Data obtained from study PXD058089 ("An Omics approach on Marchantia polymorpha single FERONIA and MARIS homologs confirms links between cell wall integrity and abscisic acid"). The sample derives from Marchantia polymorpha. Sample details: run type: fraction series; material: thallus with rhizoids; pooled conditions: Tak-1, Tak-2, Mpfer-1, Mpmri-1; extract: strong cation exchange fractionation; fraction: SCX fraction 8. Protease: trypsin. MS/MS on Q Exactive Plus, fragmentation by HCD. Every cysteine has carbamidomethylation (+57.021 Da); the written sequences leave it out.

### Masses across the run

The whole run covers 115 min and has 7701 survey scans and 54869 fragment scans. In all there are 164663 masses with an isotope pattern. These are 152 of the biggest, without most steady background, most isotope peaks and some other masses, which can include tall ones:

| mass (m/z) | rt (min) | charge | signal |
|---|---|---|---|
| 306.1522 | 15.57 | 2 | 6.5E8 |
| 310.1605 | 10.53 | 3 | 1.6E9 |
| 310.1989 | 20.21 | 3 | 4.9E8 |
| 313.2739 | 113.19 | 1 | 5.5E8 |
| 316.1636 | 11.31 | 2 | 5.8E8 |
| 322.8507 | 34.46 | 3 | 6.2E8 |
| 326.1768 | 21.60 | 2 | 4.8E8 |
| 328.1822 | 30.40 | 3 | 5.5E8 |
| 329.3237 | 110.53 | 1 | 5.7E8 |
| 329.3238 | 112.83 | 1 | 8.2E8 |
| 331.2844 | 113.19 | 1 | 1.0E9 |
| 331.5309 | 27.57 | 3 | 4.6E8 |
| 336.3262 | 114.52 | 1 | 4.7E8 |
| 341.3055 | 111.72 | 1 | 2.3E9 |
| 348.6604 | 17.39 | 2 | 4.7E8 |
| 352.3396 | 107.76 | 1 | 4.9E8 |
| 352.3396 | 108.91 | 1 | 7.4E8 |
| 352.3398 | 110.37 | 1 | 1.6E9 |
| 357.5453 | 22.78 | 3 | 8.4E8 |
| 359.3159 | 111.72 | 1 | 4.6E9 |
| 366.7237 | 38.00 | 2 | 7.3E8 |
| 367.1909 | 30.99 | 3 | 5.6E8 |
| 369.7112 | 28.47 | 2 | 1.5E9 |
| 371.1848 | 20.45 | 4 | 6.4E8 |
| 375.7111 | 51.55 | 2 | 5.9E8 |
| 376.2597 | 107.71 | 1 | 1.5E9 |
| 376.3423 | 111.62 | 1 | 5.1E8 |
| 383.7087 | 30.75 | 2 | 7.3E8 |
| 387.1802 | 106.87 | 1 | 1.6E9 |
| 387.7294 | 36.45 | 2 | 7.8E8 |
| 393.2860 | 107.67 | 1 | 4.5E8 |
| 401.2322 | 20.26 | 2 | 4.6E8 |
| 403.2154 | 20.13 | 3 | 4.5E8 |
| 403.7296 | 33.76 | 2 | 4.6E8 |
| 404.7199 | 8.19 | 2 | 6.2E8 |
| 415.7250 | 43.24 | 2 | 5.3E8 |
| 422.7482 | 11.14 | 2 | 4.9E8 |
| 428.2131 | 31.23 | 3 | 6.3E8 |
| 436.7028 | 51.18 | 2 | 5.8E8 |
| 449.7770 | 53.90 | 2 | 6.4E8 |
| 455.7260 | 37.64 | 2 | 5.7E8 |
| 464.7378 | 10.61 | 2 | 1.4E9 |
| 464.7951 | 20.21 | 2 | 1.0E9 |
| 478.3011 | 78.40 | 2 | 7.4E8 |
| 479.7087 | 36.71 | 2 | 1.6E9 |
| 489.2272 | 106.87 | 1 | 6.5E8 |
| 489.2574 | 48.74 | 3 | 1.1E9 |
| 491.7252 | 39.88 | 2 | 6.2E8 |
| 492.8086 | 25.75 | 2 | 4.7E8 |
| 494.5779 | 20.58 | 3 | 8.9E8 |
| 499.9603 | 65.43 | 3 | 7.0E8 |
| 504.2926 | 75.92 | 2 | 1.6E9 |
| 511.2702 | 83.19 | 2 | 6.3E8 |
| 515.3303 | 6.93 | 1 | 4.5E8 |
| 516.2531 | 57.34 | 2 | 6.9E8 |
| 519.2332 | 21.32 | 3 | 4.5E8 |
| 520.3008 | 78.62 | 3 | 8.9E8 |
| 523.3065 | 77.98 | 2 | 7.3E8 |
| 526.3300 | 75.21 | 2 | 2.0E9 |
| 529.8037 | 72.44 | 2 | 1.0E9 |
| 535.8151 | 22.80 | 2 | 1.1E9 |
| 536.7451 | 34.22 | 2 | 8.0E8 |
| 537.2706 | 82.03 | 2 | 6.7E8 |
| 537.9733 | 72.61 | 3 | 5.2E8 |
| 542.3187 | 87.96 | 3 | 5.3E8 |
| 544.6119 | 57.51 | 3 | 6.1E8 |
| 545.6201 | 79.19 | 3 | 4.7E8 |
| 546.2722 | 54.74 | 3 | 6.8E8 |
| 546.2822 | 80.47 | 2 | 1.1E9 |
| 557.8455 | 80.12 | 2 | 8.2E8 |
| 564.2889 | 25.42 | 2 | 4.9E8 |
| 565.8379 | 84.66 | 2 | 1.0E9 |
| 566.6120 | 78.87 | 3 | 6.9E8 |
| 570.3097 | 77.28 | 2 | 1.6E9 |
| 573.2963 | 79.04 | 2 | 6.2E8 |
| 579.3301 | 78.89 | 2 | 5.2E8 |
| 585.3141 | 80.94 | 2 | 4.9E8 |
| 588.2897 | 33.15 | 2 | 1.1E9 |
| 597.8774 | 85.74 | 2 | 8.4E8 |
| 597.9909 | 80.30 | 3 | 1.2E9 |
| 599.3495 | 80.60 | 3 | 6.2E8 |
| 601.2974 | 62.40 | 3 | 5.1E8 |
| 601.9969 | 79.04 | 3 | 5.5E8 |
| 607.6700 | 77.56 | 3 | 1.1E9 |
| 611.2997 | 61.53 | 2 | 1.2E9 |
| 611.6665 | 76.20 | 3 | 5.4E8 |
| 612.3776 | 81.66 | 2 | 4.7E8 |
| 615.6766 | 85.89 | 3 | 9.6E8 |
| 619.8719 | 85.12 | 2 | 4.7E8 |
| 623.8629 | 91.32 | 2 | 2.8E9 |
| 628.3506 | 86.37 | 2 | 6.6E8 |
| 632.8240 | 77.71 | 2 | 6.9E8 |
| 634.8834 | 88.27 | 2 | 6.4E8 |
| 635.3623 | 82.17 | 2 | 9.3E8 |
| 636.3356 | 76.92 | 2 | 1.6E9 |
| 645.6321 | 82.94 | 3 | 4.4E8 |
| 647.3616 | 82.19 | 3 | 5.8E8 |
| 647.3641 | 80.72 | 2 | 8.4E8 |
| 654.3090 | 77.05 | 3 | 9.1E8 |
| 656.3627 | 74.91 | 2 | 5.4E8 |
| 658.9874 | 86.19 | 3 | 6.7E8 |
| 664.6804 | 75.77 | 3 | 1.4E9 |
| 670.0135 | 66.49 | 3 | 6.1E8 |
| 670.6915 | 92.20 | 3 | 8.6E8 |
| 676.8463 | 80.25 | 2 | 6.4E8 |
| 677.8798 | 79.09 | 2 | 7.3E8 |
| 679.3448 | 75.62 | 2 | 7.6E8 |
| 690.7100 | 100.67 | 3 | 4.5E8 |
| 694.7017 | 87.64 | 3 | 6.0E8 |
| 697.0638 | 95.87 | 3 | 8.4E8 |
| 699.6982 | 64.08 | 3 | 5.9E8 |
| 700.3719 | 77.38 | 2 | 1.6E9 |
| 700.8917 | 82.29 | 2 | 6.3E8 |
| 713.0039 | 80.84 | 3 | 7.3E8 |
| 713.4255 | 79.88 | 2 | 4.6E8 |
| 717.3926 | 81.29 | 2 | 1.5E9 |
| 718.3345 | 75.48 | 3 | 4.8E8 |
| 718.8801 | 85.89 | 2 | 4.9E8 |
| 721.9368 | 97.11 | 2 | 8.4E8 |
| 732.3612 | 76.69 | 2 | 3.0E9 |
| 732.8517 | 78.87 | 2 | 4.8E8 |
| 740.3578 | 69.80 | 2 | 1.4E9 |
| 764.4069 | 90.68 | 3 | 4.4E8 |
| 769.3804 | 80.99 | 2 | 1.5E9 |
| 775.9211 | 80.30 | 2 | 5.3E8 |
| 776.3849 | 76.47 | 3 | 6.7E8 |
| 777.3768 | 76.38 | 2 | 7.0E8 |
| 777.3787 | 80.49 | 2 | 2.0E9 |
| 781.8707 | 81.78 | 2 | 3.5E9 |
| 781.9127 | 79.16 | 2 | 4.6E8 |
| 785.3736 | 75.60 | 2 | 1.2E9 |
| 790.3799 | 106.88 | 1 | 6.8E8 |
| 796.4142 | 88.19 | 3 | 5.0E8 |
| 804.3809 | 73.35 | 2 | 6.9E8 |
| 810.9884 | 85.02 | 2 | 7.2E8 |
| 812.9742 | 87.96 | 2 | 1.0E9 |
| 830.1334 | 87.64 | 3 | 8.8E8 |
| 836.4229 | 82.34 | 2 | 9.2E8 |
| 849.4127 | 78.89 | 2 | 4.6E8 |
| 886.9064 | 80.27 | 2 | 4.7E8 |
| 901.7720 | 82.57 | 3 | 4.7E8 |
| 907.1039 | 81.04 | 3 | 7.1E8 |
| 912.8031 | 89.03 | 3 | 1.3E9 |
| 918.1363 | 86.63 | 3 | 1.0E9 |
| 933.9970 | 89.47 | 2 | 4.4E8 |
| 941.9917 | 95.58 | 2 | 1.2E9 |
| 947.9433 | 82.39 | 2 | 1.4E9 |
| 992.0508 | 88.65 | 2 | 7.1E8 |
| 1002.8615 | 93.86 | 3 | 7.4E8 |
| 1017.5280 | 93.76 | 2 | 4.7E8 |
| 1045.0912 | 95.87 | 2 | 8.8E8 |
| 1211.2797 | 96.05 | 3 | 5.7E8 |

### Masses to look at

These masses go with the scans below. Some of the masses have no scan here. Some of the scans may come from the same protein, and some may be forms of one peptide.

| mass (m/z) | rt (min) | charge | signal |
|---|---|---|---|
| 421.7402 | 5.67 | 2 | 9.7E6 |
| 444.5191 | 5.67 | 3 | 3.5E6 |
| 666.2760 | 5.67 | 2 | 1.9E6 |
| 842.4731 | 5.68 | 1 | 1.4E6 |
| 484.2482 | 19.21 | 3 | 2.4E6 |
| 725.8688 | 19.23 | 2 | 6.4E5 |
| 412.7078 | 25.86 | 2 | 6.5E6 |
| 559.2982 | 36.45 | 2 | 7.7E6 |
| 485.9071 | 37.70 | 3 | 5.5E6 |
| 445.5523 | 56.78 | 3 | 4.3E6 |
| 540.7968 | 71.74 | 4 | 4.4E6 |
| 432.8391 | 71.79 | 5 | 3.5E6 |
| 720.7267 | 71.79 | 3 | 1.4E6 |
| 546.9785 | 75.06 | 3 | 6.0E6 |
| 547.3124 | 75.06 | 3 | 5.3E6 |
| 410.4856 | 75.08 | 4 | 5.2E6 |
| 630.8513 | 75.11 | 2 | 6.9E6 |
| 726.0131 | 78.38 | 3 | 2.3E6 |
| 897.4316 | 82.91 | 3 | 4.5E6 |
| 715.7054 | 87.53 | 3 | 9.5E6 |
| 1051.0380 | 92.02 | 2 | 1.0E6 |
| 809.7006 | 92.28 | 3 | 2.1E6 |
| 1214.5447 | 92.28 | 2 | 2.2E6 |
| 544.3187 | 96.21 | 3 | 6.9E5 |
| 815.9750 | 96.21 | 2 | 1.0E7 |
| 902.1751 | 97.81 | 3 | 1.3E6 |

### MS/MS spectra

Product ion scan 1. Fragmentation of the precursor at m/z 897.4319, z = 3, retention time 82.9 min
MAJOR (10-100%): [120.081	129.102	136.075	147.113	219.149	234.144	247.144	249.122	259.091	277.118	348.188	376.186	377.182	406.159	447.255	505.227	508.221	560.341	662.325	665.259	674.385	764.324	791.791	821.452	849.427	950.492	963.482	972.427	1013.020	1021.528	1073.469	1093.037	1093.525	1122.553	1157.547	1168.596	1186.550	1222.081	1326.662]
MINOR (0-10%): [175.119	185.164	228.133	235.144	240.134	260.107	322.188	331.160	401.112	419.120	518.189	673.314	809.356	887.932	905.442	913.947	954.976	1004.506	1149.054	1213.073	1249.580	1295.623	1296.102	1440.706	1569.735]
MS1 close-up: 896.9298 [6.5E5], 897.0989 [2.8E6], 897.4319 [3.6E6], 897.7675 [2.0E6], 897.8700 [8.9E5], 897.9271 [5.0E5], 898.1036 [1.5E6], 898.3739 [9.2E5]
Identified fragments:
147.113	y1
234.144	y2
348.188	y3
447.255	y4
560.341	y5
674.385	y6
821.452	y7
950.492	y8
1021.528	y9
1168.596	y10
1326.662	y12
1440.706	y13
1569.735	y14
849.427	y15 2+
913.947	y16 2+
963.482	y17 2+
1013.020	y18 2+
1093.037	y19 2+
1157.547	y20 2+
1222.081	y21 2+
1295.623	y22 2+
247.144	b2
376.186	b3
505.227	b4
665.259	b5
764.324	b6
1249.580	b10
129.102	y1-H2O
331.160	y3-NH3
1004.506	y9-NH3
905.442	y16-NH3 2+
954.976	y17-NH3 2+
1213.073	y21-H2O 2+
673.314	b11-H2O 2+
219.149	a2
228.133	NL internal
249.122	TF internal
259.091	EE internal
260.107	CV internal
277.118	FE internal
377.182	GTFA internal
401.112	EEC-H2O internal
406.159	FEE internal
419.120	EEC internal
518.189	EECV internal
120.081	immonium F
Putative IDs:
#1 VFEECVVEKENGTFAEFNLVNSK via the M+1 peak - 0.99

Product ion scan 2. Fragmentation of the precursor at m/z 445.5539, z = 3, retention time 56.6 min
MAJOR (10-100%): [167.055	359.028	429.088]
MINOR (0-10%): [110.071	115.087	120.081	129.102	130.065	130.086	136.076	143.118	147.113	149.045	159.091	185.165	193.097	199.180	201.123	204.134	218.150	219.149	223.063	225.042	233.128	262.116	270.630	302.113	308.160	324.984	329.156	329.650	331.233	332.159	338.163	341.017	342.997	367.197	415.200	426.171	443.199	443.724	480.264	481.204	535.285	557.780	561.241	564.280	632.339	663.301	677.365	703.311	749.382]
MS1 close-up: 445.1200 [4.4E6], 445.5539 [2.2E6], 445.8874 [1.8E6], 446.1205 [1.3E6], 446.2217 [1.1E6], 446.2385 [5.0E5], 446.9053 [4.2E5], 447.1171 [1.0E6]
Identified fragments:
147.113	y1
218.150	y2
331.233	y3
632.339	y5
329.156	b3
443.199	b4
270.630	b5 2+
703.311	b6
129.102	y1-H2O
130.086	y1-NH3
201.123	y2-NH3
308.160	y5-NH3 2+
426.171	b4-NH3
262.116	b5-NH3 2+
136.076	immonium Y
159.091	immonium W
Putative IDs:
#1 GDRNPYWDLAK - 0.90

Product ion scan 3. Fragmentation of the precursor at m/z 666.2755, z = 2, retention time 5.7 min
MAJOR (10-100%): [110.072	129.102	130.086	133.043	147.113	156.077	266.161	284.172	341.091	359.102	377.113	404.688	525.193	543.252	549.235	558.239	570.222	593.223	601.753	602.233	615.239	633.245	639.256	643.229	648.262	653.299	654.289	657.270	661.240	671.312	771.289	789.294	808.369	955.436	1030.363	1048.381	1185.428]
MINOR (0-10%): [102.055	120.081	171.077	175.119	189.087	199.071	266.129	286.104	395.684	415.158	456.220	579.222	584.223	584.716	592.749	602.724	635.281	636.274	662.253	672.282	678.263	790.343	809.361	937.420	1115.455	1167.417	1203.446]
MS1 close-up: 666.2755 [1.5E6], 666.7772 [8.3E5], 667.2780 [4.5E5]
Identified fragments:
147.113	y1
284.172	y2
456.220	y4
543.252	y5
671.312	y6
808.369	y7
404.688	y7 2+
955.436	y8
558.239	y9 2+
601.753	y10 2+
377.113	b3
661.240	b5
789.294	b6
1048.381	b9
1185.428	b10
593.223	b10 2+
129.102	y1-H2O
130.086	y1-NH3
266.161	y2-H2O
653.299	y6-H2O
654.289	y6-NH3
395.684	y7-H2O 2+
937.420	y8-H2O
549.235	y9-H2O 2+
592.749	y10-H2O 2+
199.071	b2-H2O
359.102	b3-H2O
643.229	b5-H2O
771.289	b6-H2O
1030.363	b9-H2O
1167.417	b10-H2O
584.223	b10-H2O 2+
102.055	a1
189.087	a2
633.245	a5
657.270	p-H2O 2+
110.072	immonium H
120.081	immonium F
133.043	immonium C(cam)
Putative IDs:
#1 ESCFHQSGDHK - 0.99

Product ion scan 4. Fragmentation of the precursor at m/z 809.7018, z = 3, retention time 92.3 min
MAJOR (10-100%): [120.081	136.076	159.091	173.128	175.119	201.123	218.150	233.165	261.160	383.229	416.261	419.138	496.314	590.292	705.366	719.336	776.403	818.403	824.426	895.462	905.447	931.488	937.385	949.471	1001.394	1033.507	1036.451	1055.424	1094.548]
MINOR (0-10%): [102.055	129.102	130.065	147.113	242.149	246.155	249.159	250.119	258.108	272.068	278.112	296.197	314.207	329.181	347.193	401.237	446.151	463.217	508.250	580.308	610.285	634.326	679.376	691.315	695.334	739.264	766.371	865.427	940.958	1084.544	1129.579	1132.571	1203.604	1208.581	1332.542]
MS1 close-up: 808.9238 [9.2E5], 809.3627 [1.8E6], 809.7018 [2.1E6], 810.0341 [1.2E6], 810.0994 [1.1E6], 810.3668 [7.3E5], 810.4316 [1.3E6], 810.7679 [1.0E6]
Identified fragments:
147.113	y1
218.150	y2
347.193	y3
590.292	y5
719.336	y6
818.403	y7
931.488	y8
1094.548	y9
1208.581	y10
261.160	b2
463.217	b4
610.285	b5
1055.424	b9
1332.542	b11
129.102	y1-H2O
201.123	y2-NH3
329.181	y3-H2O
233.165	a2
250.119	YN-CO internal
278.112	YN internal
446.151	SEND internal
102.055	immonium E
120.081	immonium F
136.076	immonium Y
159.091	immonium W
Putative IDs:
#1 FISDFSENDYNYIVEGWEAK via the M+1 peak - 0.99

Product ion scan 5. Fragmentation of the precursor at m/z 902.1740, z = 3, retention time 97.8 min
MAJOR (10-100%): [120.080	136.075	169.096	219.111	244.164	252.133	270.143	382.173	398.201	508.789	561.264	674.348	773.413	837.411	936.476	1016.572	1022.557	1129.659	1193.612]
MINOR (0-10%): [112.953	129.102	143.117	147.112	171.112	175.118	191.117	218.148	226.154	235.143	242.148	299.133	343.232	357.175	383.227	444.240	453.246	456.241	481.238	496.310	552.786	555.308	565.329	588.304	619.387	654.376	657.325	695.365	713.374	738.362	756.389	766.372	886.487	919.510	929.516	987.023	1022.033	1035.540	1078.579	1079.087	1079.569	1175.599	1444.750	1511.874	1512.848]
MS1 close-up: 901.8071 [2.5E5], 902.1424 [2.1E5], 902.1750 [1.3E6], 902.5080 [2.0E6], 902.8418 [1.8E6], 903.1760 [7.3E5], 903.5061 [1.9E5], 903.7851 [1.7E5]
Identified fragments:
147.112	y1
244.164	y2
343.232	y3
919.510	y8
1016.572	y9
508.789	y9 2+
1129.659	y10
565.329	y10 2+
1511.874	y14
219.111	b2
382.173	b3
481.238	b4
766.372	b7
837.411	b8
936.476	b9
1035.540	b10
1193.612	b12
129.102	y1-H2O
226.154	y2-H2O
1175.599	b12-H2O
1444.750	b15-H2O
191.117	a2
453.246	a4
143.117	GL-CO internal
169.096	AP internal
171.112	GL internal
242.148	GLA internal
252.133	PAT-H2O internal
270.143	PAT internal
299.133	PSN internal
357.175	N(+0.98)GLA internal
383.227	PATL internal
398.201	PSNV internal
496.310	PATLL internal
561.264	PSNVY internal
674.348	PSNVYL internal
120.080	immonium F
136.075	immonium Y
Putative IDs:
#1 FAYVN(+0.98)GLAVVSAPATLLPSNVYLVPK - 0.95

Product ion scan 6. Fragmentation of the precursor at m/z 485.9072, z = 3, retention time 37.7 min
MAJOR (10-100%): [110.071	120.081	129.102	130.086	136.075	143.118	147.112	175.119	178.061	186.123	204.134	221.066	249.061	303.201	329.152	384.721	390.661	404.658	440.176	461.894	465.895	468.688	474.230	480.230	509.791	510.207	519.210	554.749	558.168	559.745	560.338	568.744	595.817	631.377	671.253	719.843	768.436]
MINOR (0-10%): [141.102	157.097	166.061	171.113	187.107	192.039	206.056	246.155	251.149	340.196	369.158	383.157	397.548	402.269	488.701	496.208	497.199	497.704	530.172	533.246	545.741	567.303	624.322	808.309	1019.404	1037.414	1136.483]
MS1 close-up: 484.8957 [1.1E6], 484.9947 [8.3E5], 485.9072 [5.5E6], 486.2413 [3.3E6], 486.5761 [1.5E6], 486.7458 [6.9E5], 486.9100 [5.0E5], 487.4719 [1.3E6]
Identified fragments: no ion series assigned
Putative IDs: no peptide assigned

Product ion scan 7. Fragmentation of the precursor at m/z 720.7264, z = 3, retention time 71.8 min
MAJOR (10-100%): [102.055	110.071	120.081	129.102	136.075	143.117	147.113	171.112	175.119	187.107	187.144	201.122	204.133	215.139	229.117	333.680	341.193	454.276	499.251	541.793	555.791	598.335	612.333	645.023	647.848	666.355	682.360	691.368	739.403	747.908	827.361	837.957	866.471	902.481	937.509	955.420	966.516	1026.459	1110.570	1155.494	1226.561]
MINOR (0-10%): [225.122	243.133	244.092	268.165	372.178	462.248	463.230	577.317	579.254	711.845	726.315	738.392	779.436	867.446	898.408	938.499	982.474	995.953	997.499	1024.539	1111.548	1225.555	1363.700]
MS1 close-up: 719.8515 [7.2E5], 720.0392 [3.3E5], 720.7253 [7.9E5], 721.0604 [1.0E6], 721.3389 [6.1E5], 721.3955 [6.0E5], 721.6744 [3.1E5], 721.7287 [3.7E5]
Identified fragments:
147.113	y1
204.133	y2
341.193	y3
454.276	y4
666.355	y6
333.680	y6 2+
779.436	y7
866.471	y8
937.509	y9
837.957	y15 2+
902.481	y16 2+
966.516	y17 2+
229.117	b2
997.499	b8
499.251	b8 2+
1110.570	b9
555.791	b9 2+
612.333	b10 2+
647.848	b11 2+
691.368	b12 2+
747.908	b13 2+
129.102	y1-H2O
187.107	y2-NH3
1363.700	b12-H2O
682.360	b12-H2O 2+
739.403	b13-NH3 2+
201.122	a2
215.139	EI-CO internal
225.122	EI-H2O internal
243.133	EI internal
463.230	PDIH internal
102.055	immonium E
110.071	immonium H
Putative IDs:
#1 LDKEERPEILASIPDIHGK - 0.99

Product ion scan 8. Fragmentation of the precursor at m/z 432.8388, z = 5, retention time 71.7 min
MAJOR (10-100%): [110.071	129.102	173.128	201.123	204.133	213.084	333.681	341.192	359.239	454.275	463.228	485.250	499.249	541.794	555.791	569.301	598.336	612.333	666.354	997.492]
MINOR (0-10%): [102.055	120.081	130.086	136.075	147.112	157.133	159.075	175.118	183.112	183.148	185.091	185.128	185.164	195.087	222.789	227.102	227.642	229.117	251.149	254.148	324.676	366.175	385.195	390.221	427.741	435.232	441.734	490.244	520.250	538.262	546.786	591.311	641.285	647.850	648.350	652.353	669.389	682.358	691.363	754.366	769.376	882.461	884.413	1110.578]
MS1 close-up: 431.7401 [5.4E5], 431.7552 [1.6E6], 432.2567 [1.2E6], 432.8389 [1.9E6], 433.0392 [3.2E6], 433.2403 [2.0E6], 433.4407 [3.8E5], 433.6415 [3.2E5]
The same neutral mass as scan 7, at another charge and at about the same time. Recurring here: scan 7's b11 2+, b12 2+, y1, y2, y3, y4, y6 and y6 2+.
Identified fragments:
147.112	y1
204.133	y2
341.192	y3
454.275	y4
227.642	y4 2+
569.301	y5
666.354	y6
333.681	y6 2+
222.789	y6 3+
390.221	y7 2+
229.117	b2
997.492	b8
499.249	b8 2+
1110.578	b9
555.791	b9 2+
612.333	b10 2+
647.850	b11 2+
691.363	b12 2+
129.102	y1-H2O
130.086	y1-NH3
648.350	y6-H2O
324.676	y6-H2O 2+
754.366	b6-NH3
490.244	b8-H2O 2+
546.786	b9-H2O 2+
682.358	b12-H2O 2+
201.123	a2
157.133	LA-CO internal
159.075	AS internal
185.091	PD-CO internal
185.128	LA internal
195.087	HG internal
213.084	PD internal
227.102	PE internal
251.149	IH internal
366.175	DIH internal
463.228	PDIH internal
520.250	PDIHG internal
102.055	immonium E
110.071	immonium H
Putative IDs:
#1 LDKEERPEILASIPDIHGK - 0.99

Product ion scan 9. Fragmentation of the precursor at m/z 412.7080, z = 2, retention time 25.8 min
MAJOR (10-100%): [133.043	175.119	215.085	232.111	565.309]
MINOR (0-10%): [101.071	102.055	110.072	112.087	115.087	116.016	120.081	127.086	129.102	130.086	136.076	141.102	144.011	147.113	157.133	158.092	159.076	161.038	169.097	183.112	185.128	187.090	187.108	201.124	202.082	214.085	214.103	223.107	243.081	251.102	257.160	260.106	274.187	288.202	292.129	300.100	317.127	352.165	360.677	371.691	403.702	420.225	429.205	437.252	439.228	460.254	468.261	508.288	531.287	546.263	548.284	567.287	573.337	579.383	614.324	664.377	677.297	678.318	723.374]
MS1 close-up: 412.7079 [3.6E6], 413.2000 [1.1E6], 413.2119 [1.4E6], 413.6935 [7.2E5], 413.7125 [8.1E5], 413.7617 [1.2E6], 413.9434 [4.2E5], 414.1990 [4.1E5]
Identified fragments:
175.119	y1
274.187	y2
437.252	y3
508.288	y4
565.309	y5
664.377	y6
260.106	b2
317.127	b3
158.092	y1-NH3
257.160	y2-NH3
420.225	y3-NH3
548.284	y5-NH3
133.043	a1
232.111	a2
403.702	p-H2O 2+
292.129	GAY internal
112.087	immonium R-NH3
136.076	immonium Y
Putative IDs:
#1 CVGAYVR - 0.99

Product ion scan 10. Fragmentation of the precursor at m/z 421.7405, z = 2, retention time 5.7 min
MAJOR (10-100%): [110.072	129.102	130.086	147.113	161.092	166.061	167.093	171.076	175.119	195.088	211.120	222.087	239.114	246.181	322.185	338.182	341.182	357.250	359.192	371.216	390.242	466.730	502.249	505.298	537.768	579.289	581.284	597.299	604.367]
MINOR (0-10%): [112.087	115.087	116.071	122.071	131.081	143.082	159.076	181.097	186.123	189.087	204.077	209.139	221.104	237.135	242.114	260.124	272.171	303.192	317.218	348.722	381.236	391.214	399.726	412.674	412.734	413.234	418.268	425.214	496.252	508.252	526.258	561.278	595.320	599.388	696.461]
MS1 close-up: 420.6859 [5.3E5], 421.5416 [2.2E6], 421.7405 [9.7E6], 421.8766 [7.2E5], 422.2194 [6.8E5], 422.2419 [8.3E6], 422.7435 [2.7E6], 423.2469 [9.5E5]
Identified fragments:
147.113	y1
246.181	y2
317.218	y3
418.268	y4
505.298	y5
604.367	y6
371.216	y7 2+
239.114	b2
338.182	b3
425.214	b4
526.258	b5
597.299	b6
129.102	y1-H2O
130.086	y1-NH3
221.104	b2-H2O
508.252	b5-H2O
579.289	b6-H2O
211.120	a2
412.734	p-H2O 2+
161.092	ST-CO internal
171.076	ST-H2O internal
189.087	ST internal
209.139	HV-CO internal
237.135	HV internal
242.114	STA-H2O internal
260.124	STA internal
359.192	VSTA internal
110.072	immonium H
Putative IDs:
#1 THVSTAVK - 0.99

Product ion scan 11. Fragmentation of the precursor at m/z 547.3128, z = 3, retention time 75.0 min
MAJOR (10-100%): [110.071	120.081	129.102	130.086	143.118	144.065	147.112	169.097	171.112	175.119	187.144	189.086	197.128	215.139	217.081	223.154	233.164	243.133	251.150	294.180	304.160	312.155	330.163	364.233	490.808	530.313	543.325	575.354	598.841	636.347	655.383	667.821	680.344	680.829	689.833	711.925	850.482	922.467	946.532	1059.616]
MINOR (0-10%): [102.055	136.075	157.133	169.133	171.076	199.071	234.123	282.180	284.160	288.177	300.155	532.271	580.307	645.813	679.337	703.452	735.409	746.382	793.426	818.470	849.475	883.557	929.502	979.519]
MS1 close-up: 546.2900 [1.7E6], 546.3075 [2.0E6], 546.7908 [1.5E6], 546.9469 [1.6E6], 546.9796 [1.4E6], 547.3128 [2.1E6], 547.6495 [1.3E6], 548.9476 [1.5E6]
Identified fragments:
147.112	y1
294.180	y2
575.354	y5
288.177	y5 2+
703.452	y6
818.470	y7
946.532	y8
1059.616	y9
530.313	y9 2+
598.841	y10 2+
655.383	y11 2+
711.925	y12 2+
217.081	b2
330.163	b3
580.307	b5
129.102	y1-H2O
130.086	y1-NH3
929.502	y8-NH3
199.071	b2-H2O
312.155	b3-H2O
189.086	a2
169.097	PA internal
187.144	TI-CO internal
197.128	TI-H2O internal
215.139	TI internal
223.154	LH-CO internal
251.150	LH internal
282.180	PAL internal
364.233	ILH internal
110.071	immonium H
120.081	immonium F
Putative IDs:
#1 DTILHIQDKPALFK via the M+1 peak - 0.99

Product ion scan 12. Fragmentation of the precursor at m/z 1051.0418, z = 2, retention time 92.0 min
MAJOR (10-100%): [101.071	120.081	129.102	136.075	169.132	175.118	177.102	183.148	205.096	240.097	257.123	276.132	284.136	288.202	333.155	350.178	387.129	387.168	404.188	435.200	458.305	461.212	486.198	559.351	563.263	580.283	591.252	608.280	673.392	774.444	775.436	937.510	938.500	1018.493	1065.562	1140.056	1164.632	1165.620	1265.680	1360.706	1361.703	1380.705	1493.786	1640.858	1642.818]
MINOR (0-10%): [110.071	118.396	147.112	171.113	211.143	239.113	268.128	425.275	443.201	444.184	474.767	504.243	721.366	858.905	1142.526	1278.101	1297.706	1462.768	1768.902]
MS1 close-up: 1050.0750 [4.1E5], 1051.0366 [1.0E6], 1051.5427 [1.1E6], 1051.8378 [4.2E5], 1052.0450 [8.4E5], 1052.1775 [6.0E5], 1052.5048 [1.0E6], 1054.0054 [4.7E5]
Identified fragments:
175.118	y1
288.202	y2
458.305	y4
559.351	y5
673.392	y6
774.444	y7
937.510	y8
1065.562	y9
1164.632	y10
1265.680	y11
1380.705	y12
1493.786	y13
1640.858	y14
1768.902	y15
205.096	b2
333.155	b3
461.212	b4
608.280	b5
721.366	b6
443.201	b4-H2O
444.184	b4-NH3
591.252	b5-NH3
1018.493	b9-H2O
177.102	a2
580.283	a5
171.113	GI internal
257.123	QQ internal
276.132	FQ internal
404.188	FQQ internal
504.243	QFLD internal
101.071	immonium Q
120.081	immonium F
136.075	immonium Y
Putative IDs:
#1 GFQQFLDTVQYTNTGILR - 0.99

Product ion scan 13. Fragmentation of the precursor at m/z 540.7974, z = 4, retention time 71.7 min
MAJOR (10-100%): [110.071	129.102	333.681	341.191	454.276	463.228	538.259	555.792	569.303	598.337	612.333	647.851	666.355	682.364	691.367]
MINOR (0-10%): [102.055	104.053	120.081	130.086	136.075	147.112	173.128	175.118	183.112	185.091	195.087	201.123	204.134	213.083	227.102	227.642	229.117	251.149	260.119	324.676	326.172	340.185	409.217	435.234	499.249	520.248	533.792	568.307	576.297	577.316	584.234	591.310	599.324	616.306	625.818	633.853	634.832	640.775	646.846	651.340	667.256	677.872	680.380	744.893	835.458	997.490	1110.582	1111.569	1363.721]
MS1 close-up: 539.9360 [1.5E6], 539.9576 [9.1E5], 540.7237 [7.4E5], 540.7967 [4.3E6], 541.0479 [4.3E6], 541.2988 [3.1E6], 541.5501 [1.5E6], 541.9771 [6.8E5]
The same neutral mass as scan 8, at another charge and at about the same time. Recurring here: scan 8's y1, y2, y3, y4, y4 2+, y5, y6 and y6 2+.
Identified fragments:
147.112	y1
204.134	y2
341.191	y3
454.276	y4
227.642	y4 2+
569.303	y5
666.355	y6
333.681	y6 2+
229.117	b2
997.490	b8
499.249	b8 2+
1110.582	b9
555.792	b9 2+
612.333	b10 2+
647.851	b11 2+
691.367	b12 2+
129.102	y1-H2O
130.086	y1-NH3
324.676	y6-H2O 2+
340.185	b3-NH3
1363.721	b12-H2O
682.364	b12-H2O 2+
201.123	a2
195.087	HG internal
227.102	PE internal
251.149	IH internal
326.172	IPD internal
463.228	PDIH internal
520.248	PDIHG internal
102.055	immonium E
110.071	immonium H
Putative IDs:
#1 LDKEERPEILASIPDIHGK - 0.99

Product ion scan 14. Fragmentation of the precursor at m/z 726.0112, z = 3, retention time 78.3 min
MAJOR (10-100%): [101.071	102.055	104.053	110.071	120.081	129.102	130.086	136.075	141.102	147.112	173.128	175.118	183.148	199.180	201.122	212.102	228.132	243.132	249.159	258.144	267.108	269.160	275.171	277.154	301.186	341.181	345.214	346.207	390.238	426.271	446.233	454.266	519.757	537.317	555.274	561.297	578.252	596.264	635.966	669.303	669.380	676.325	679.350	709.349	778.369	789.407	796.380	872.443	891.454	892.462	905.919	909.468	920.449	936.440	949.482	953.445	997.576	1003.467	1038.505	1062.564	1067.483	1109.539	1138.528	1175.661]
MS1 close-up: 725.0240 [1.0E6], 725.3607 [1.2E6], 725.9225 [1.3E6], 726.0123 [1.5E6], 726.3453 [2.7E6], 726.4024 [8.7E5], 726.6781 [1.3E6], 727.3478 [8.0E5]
Identified fragments:
147.112	y1
275.171	y2
346.207	y3
561.297	y5
676.325	y6
789.407	y7
936.440	y8
1067.483	y9
1138.528	y10
267.108	b2
596.264	b5
709.349	b6
796.380	b7
909.468	b8
1038.505	b9
519.757	b9 2+
1109.539	b10
555.274	b10 2+
129.102	y1-H2O
130.086	y1-NH3
258.144	y2-NH3
872.443	y8-CH4SO
578.252	b5-H2O
778.369	b7-H2O
891.454	b8-H2O
446.233	b8-H2O 2+
102.055	a1
173.128	TV-CO internal
201.122	TV internal
243.132	EL internal
101.071	immonium Q
104.053	immonium M
110.071	immonium H
Putative IDs:
#1 EHTVELSIEAMM(+15.99)LDSQAQK - 0.60
#2 EHTVELSIEAM(+15.99)MLDSQAQK - 0.35
Positional isomers that this scan does not fully resolve.

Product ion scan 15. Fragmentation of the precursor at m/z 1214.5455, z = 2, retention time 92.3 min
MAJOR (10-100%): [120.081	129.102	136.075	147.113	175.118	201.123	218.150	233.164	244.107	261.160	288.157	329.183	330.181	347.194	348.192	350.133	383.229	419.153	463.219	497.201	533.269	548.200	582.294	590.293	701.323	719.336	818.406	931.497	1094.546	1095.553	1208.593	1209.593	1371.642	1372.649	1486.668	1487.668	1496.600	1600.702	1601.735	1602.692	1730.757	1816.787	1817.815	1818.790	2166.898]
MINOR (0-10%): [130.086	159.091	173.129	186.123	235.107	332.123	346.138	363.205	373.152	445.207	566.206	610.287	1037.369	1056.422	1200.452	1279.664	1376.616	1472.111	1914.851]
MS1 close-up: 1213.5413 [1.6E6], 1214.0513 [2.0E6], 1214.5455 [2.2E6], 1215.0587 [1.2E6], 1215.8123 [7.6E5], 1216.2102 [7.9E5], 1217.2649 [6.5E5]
Identified fragments:
147.113	y1
218.150	y2
347.194	y3
533.269	y4
590.293	y5
719.336	y6
818.406	y7
931.497	y8
1094.546	y9
1208.593	y10
1371.642	y11
1486.668	y12
1601.735	y13
1730.757	y14
1817.815	y15
2166.898	y18
261.160	b2
348.192	b3
463.219	b4
610.287	b5
1056.422	b9
1496.600	b12
129.102	y1-H2O
130.086	y1-NH3
201.123	y2-NH3
329.183	y3-H2O
701.323	y6-H2O
330.181	b3-H2O
445.207	b4-H2O
233.164	a2
582.294	a5
235.107	FS internal
244.107	GW internal
332.123	SDF-H2O internal
350.133	SDF internal
373.152	EGW internal
120.081	immonium F
136.075	immonium Y
159.091	immonium W
1095.553	y9 iso1
1209.593	y10 iso1
1372.649	y11 iso1
1487.668	y12 iso1
Putative IDs:
#1 FISDFSEN(+0.98)DYNYIVEGWEAK via the M+1 peak - 0.55
#2 FISDFSENDYNYIVEGWEAK via the M+2 peak - 0.20
#3 FISDFSENDYN(+0.98)YIVEGWEAK via the M+1 peak - 0.15
A deamidated peptide is hard to tell from a heavier isotope of the unmodified one.

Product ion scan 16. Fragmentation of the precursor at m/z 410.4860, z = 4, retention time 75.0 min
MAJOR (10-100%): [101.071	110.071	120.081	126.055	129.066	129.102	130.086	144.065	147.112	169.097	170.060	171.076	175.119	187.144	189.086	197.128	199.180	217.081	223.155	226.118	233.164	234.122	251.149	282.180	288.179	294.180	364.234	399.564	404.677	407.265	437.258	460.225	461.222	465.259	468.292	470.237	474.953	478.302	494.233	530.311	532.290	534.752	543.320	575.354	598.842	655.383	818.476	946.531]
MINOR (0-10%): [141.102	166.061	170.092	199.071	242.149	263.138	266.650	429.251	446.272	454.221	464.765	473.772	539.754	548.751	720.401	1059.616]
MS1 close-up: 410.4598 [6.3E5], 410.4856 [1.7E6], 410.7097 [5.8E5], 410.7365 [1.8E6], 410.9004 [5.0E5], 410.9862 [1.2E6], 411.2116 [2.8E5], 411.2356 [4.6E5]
Identified fragments:
147.112	y1
294.180	y2
407.265	y3
478.302	y4
575.354	y5
288.179	y5 2+
818.476	y7
946.531	y8
473.772	y8 2+
1059.616	y9
530.311	y9 2+
598.842	y10 2+
399.564	y10 3+
655.383	y11 2+
437.258	y11 3+
474.953	y12 3+
217.081	b2
129.102	y1-H2O
130.086	y1-NH3
464.765	y8-H2O 2+
465.259	y8-NH3 2+
199.071	b2-H2O
460.225	b8-NH3 2+
189.086	a2
141.102	PA-CO internal
169.097	PA internal
223.155	LH-CO internal
242.149	IQ internal
251.149	LH internal
282.180	PAL internal
364.234	ILH internal
429.251	PALF internal
494.233	HIQD internal
101.071	immonium Q
110.071	immonium H
120.081	immonium F
Putative IDs:
#1 DTILHIQDKPALFK - 0.99

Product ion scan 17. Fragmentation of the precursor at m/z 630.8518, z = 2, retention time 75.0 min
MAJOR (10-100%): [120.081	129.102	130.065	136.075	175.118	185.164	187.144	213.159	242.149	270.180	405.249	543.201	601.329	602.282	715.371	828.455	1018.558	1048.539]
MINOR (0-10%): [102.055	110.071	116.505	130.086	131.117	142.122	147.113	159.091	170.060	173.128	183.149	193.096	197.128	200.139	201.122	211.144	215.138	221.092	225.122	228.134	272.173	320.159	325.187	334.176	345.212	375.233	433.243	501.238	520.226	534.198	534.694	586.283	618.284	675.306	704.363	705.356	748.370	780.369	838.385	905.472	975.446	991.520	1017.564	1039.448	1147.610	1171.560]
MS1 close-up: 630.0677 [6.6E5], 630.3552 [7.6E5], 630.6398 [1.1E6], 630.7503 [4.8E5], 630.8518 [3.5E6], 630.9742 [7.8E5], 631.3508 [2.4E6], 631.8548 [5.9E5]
Identified fragments:
175.118	y1
375.233	y3
601.329	y5
715.371	y6
828.455	y7
991.520	y8
1048.539	y9
1147.610	y10
213.159	b2
270.180	b3
433.243	b4
185.164	a2
405.249	a4
173.128	SL-CO internal
193.096	GY-CO internal
200.139	IN-CO internal
201.122	SL internal
221.092	GY internal
228.134	IN internal
320.159	VGY internal
325.187	INP internal
334.176	GYI internal
102.055	immonium E
136.075	immonium Y
Putative IDs:
#1 LVGYINPESLR - 0.99

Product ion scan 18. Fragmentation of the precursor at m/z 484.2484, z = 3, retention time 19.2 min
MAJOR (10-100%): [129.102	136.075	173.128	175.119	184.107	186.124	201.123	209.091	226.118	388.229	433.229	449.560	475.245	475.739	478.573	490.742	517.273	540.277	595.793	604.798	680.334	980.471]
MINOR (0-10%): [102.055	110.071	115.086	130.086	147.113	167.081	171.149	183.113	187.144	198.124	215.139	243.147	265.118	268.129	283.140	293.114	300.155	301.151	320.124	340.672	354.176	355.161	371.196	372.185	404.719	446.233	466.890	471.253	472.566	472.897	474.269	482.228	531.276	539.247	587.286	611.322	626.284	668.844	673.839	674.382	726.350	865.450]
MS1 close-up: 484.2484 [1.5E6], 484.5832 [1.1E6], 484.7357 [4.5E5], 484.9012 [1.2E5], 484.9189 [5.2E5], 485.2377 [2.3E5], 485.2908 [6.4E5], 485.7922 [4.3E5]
Identified fragments:
175.119	y1
388.229	y3
517.273	y4
680.334	y5
340.672	y5 2+
404.719	y6 2+
865.450	y7
433.229	y7 2+
980.471	y8
490.742	y8 2+
540.277	y9 2+
604.798	y10 2+
668.844	y11 2+
446.233	y11 3+
243.147	b2
372.185	b3
471.253	b4
482.228	y8-NH3 2+
531.276	y9-H2O 2+
595.793	y10-H2O 2+
226.118	b2-NH3
354.176	b3-H2O
355.161	b3-NH3
478.573	p-NH3 3+
186.124	GK internal
265.118	YE-CO internal
293.114	YE internal
301.151	N(+0.98)GK internal
102.055	immonium E
136.075	immonium Y
Putative IDs:
#1 NKEVN(+0.98)GKYENVR - 0.99

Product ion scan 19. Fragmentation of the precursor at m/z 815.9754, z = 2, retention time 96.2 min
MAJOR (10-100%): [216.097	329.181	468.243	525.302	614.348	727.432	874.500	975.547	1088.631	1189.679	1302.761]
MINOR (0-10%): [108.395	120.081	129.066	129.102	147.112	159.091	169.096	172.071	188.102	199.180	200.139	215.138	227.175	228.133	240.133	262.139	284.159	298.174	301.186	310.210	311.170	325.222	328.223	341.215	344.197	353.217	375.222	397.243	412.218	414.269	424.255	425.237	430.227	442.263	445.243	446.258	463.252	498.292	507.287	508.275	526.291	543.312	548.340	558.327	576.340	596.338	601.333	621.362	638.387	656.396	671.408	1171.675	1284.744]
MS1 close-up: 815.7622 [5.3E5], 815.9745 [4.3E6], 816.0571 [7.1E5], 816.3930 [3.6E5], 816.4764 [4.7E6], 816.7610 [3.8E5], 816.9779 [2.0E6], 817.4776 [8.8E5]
Identified fragments:
147.112	y1
262.139	y2
375.222	y3
446.258	y4
614.348	y6
727.432	y7
874.500	y8
975.547	y9
1088.631	y10
1189.679	y11
1302.761	y12
216.097	b2
329.181	b3
442.263	b4
543.312	b5
656.396	b6
129.102	y1-H2O
596.338	y6-H2O
1171.675	y11-H2O
1284.744	y12-H2O
311.170	b3-H2O
424.255	b4-H2O
425.237	b4-NH3
525.302	b5-H2O
638.387	b6-H2O
188.102	a2
301.186	a3
414.269	a4
169.096	PA internal
199.180	IL-CO internal
200.139	NI-CO internal
215.138	LT internal
227.175	IL internal
228.133	NI internal
240.133	PAA internal
310.210	ILT-H2O internal
328.223	ILT internal
341.215	NIL internal
353.217	IPAA internal
463.252	TLTF internal
468.243	PAALD internal
120.081	immonium F
Putative IDs:
#1 TNILTLTFIPAALDK - 0.99

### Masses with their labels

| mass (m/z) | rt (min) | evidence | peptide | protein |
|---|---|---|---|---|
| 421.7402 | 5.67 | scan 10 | THVSTAVK | Protein kinase domain-containing protein (A0A176VEG7) |
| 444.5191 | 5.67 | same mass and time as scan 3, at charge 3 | ESCFHQSGDHK | phosphoethanolamine N-methyltransferase (A0A176VWV5) |
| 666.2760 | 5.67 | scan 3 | ESCFHQSGDHK | phosphoethanolamine N-methyltransferase (A0A176VWV5) |
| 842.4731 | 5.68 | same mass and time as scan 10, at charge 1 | THVSTAVK | Protein kinase domain-containing protein (A0A176VEG7) |
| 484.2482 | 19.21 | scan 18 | NKEVN(+0.98)GKYENVR | phosphoethanolamine N-methyltransferase (A0A176VWV5) |
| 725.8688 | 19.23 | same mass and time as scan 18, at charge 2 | NKEVN(+0.98)GKYENVR | phosphoethanolamine N-methyltransferase (A0A176VWV5) |
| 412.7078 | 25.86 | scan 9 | CVGAYVR | phosphoethanolamine N-methyltransferase (A0A176VWV5) |
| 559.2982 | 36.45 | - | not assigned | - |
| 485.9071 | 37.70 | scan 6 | not assigned | - |
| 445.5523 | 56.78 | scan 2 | GDRNPYWDLAK | - |
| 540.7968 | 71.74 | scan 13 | LDKEERPEILASIPDIHGK | phosphoethanolamine N-methyltransferase (A0A176VWV5) |
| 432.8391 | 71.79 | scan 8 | LDKEERPEILASIPDIHGK | phosphoethanolamine N-methyltransferase (A0A176VWV5) |
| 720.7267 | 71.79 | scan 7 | LDKEERPEILASIPDIHGK | phosphoethanolamine N-methyltransferase (A0A176VWV5) |
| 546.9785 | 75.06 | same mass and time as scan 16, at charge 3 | DTILHIQDKPALFK | phosphoethanolamine N-methyltransferase (A0A176VWV5) |
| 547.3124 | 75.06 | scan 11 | DTILHIQDKPALFK via the M+1 peak | phosphoethanolamine N-methyltransferase (A0A176VWV5) |
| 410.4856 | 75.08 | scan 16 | DTILHIQDKPALFK | phosphoethanolamine N-methyltransferase (A0A176VWV5) |
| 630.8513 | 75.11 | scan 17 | LVGYINPESLR | Protein kinase domain-containing protein (A0A176VEG7) |
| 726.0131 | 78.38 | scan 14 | EHTVELSIEAMM(+15.99)LDSQAQK (site uncertain) | phosphoethanolamine N-methyltransferase (A0A176VWV5) |
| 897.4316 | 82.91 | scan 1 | VFEECVVEKENGTFAEFNLVNSK via the M+1 peak | phosphoethanolamine N-methyltransferase (A0A176VWV5) |
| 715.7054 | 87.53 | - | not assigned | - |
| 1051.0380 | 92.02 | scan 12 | GFQQFLDTVQYTNTGILR | phosphoethanolamine N-methyltransferase (A0A176VWV5) |
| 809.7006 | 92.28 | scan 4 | FISDFSENDYNYIVEGWEAK via the M+1 peak | phosphoethanolamine N-methyltransferase (A0A176VWV5) |
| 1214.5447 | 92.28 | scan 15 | FISDFSEN(+0.98)DYNYIVEGWEAK via the M+1 peak (uncertain) | phosphoethanolamine N-methyltransferase (A0A176VWV5) |
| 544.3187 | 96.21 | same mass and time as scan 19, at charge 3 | TNILTLTFIPAALDK | Protein kinase domain-containing protein (A0A176VEG7) |
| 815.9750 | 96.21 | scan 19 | TNILTLTFIPAALDK | Protein kinase domain-containing protein (A0A176VEG7) |
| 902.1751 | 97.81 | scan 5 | FAYVN(+0.98)GLAVVSAPATLLPSNVYLVPK | Protein kinase domain-containing protein (A0A176VEG7) |

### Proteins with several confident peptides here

- Scans 1, 3, 4, 7, 8, 9, 11, 12, 13, 14, 15, 16 and 18: 9 peptides of phosphoethanolamine N-methyltransferase (AXG93_4620s1080, A0A176VWV5). These scans cover residues 31-68, 104-115, 171-181, 198-227, 251-268, 371-384 and 468-487 of its 509 residues.
- Scans 5, 10, 17 and 19: 4 peptides of Protein kinase domain-containing protein (AXG93_406s1640, A0A176VEG7). These scans cover residues 196-236, 709-716 and 787-797 of its 958 residues.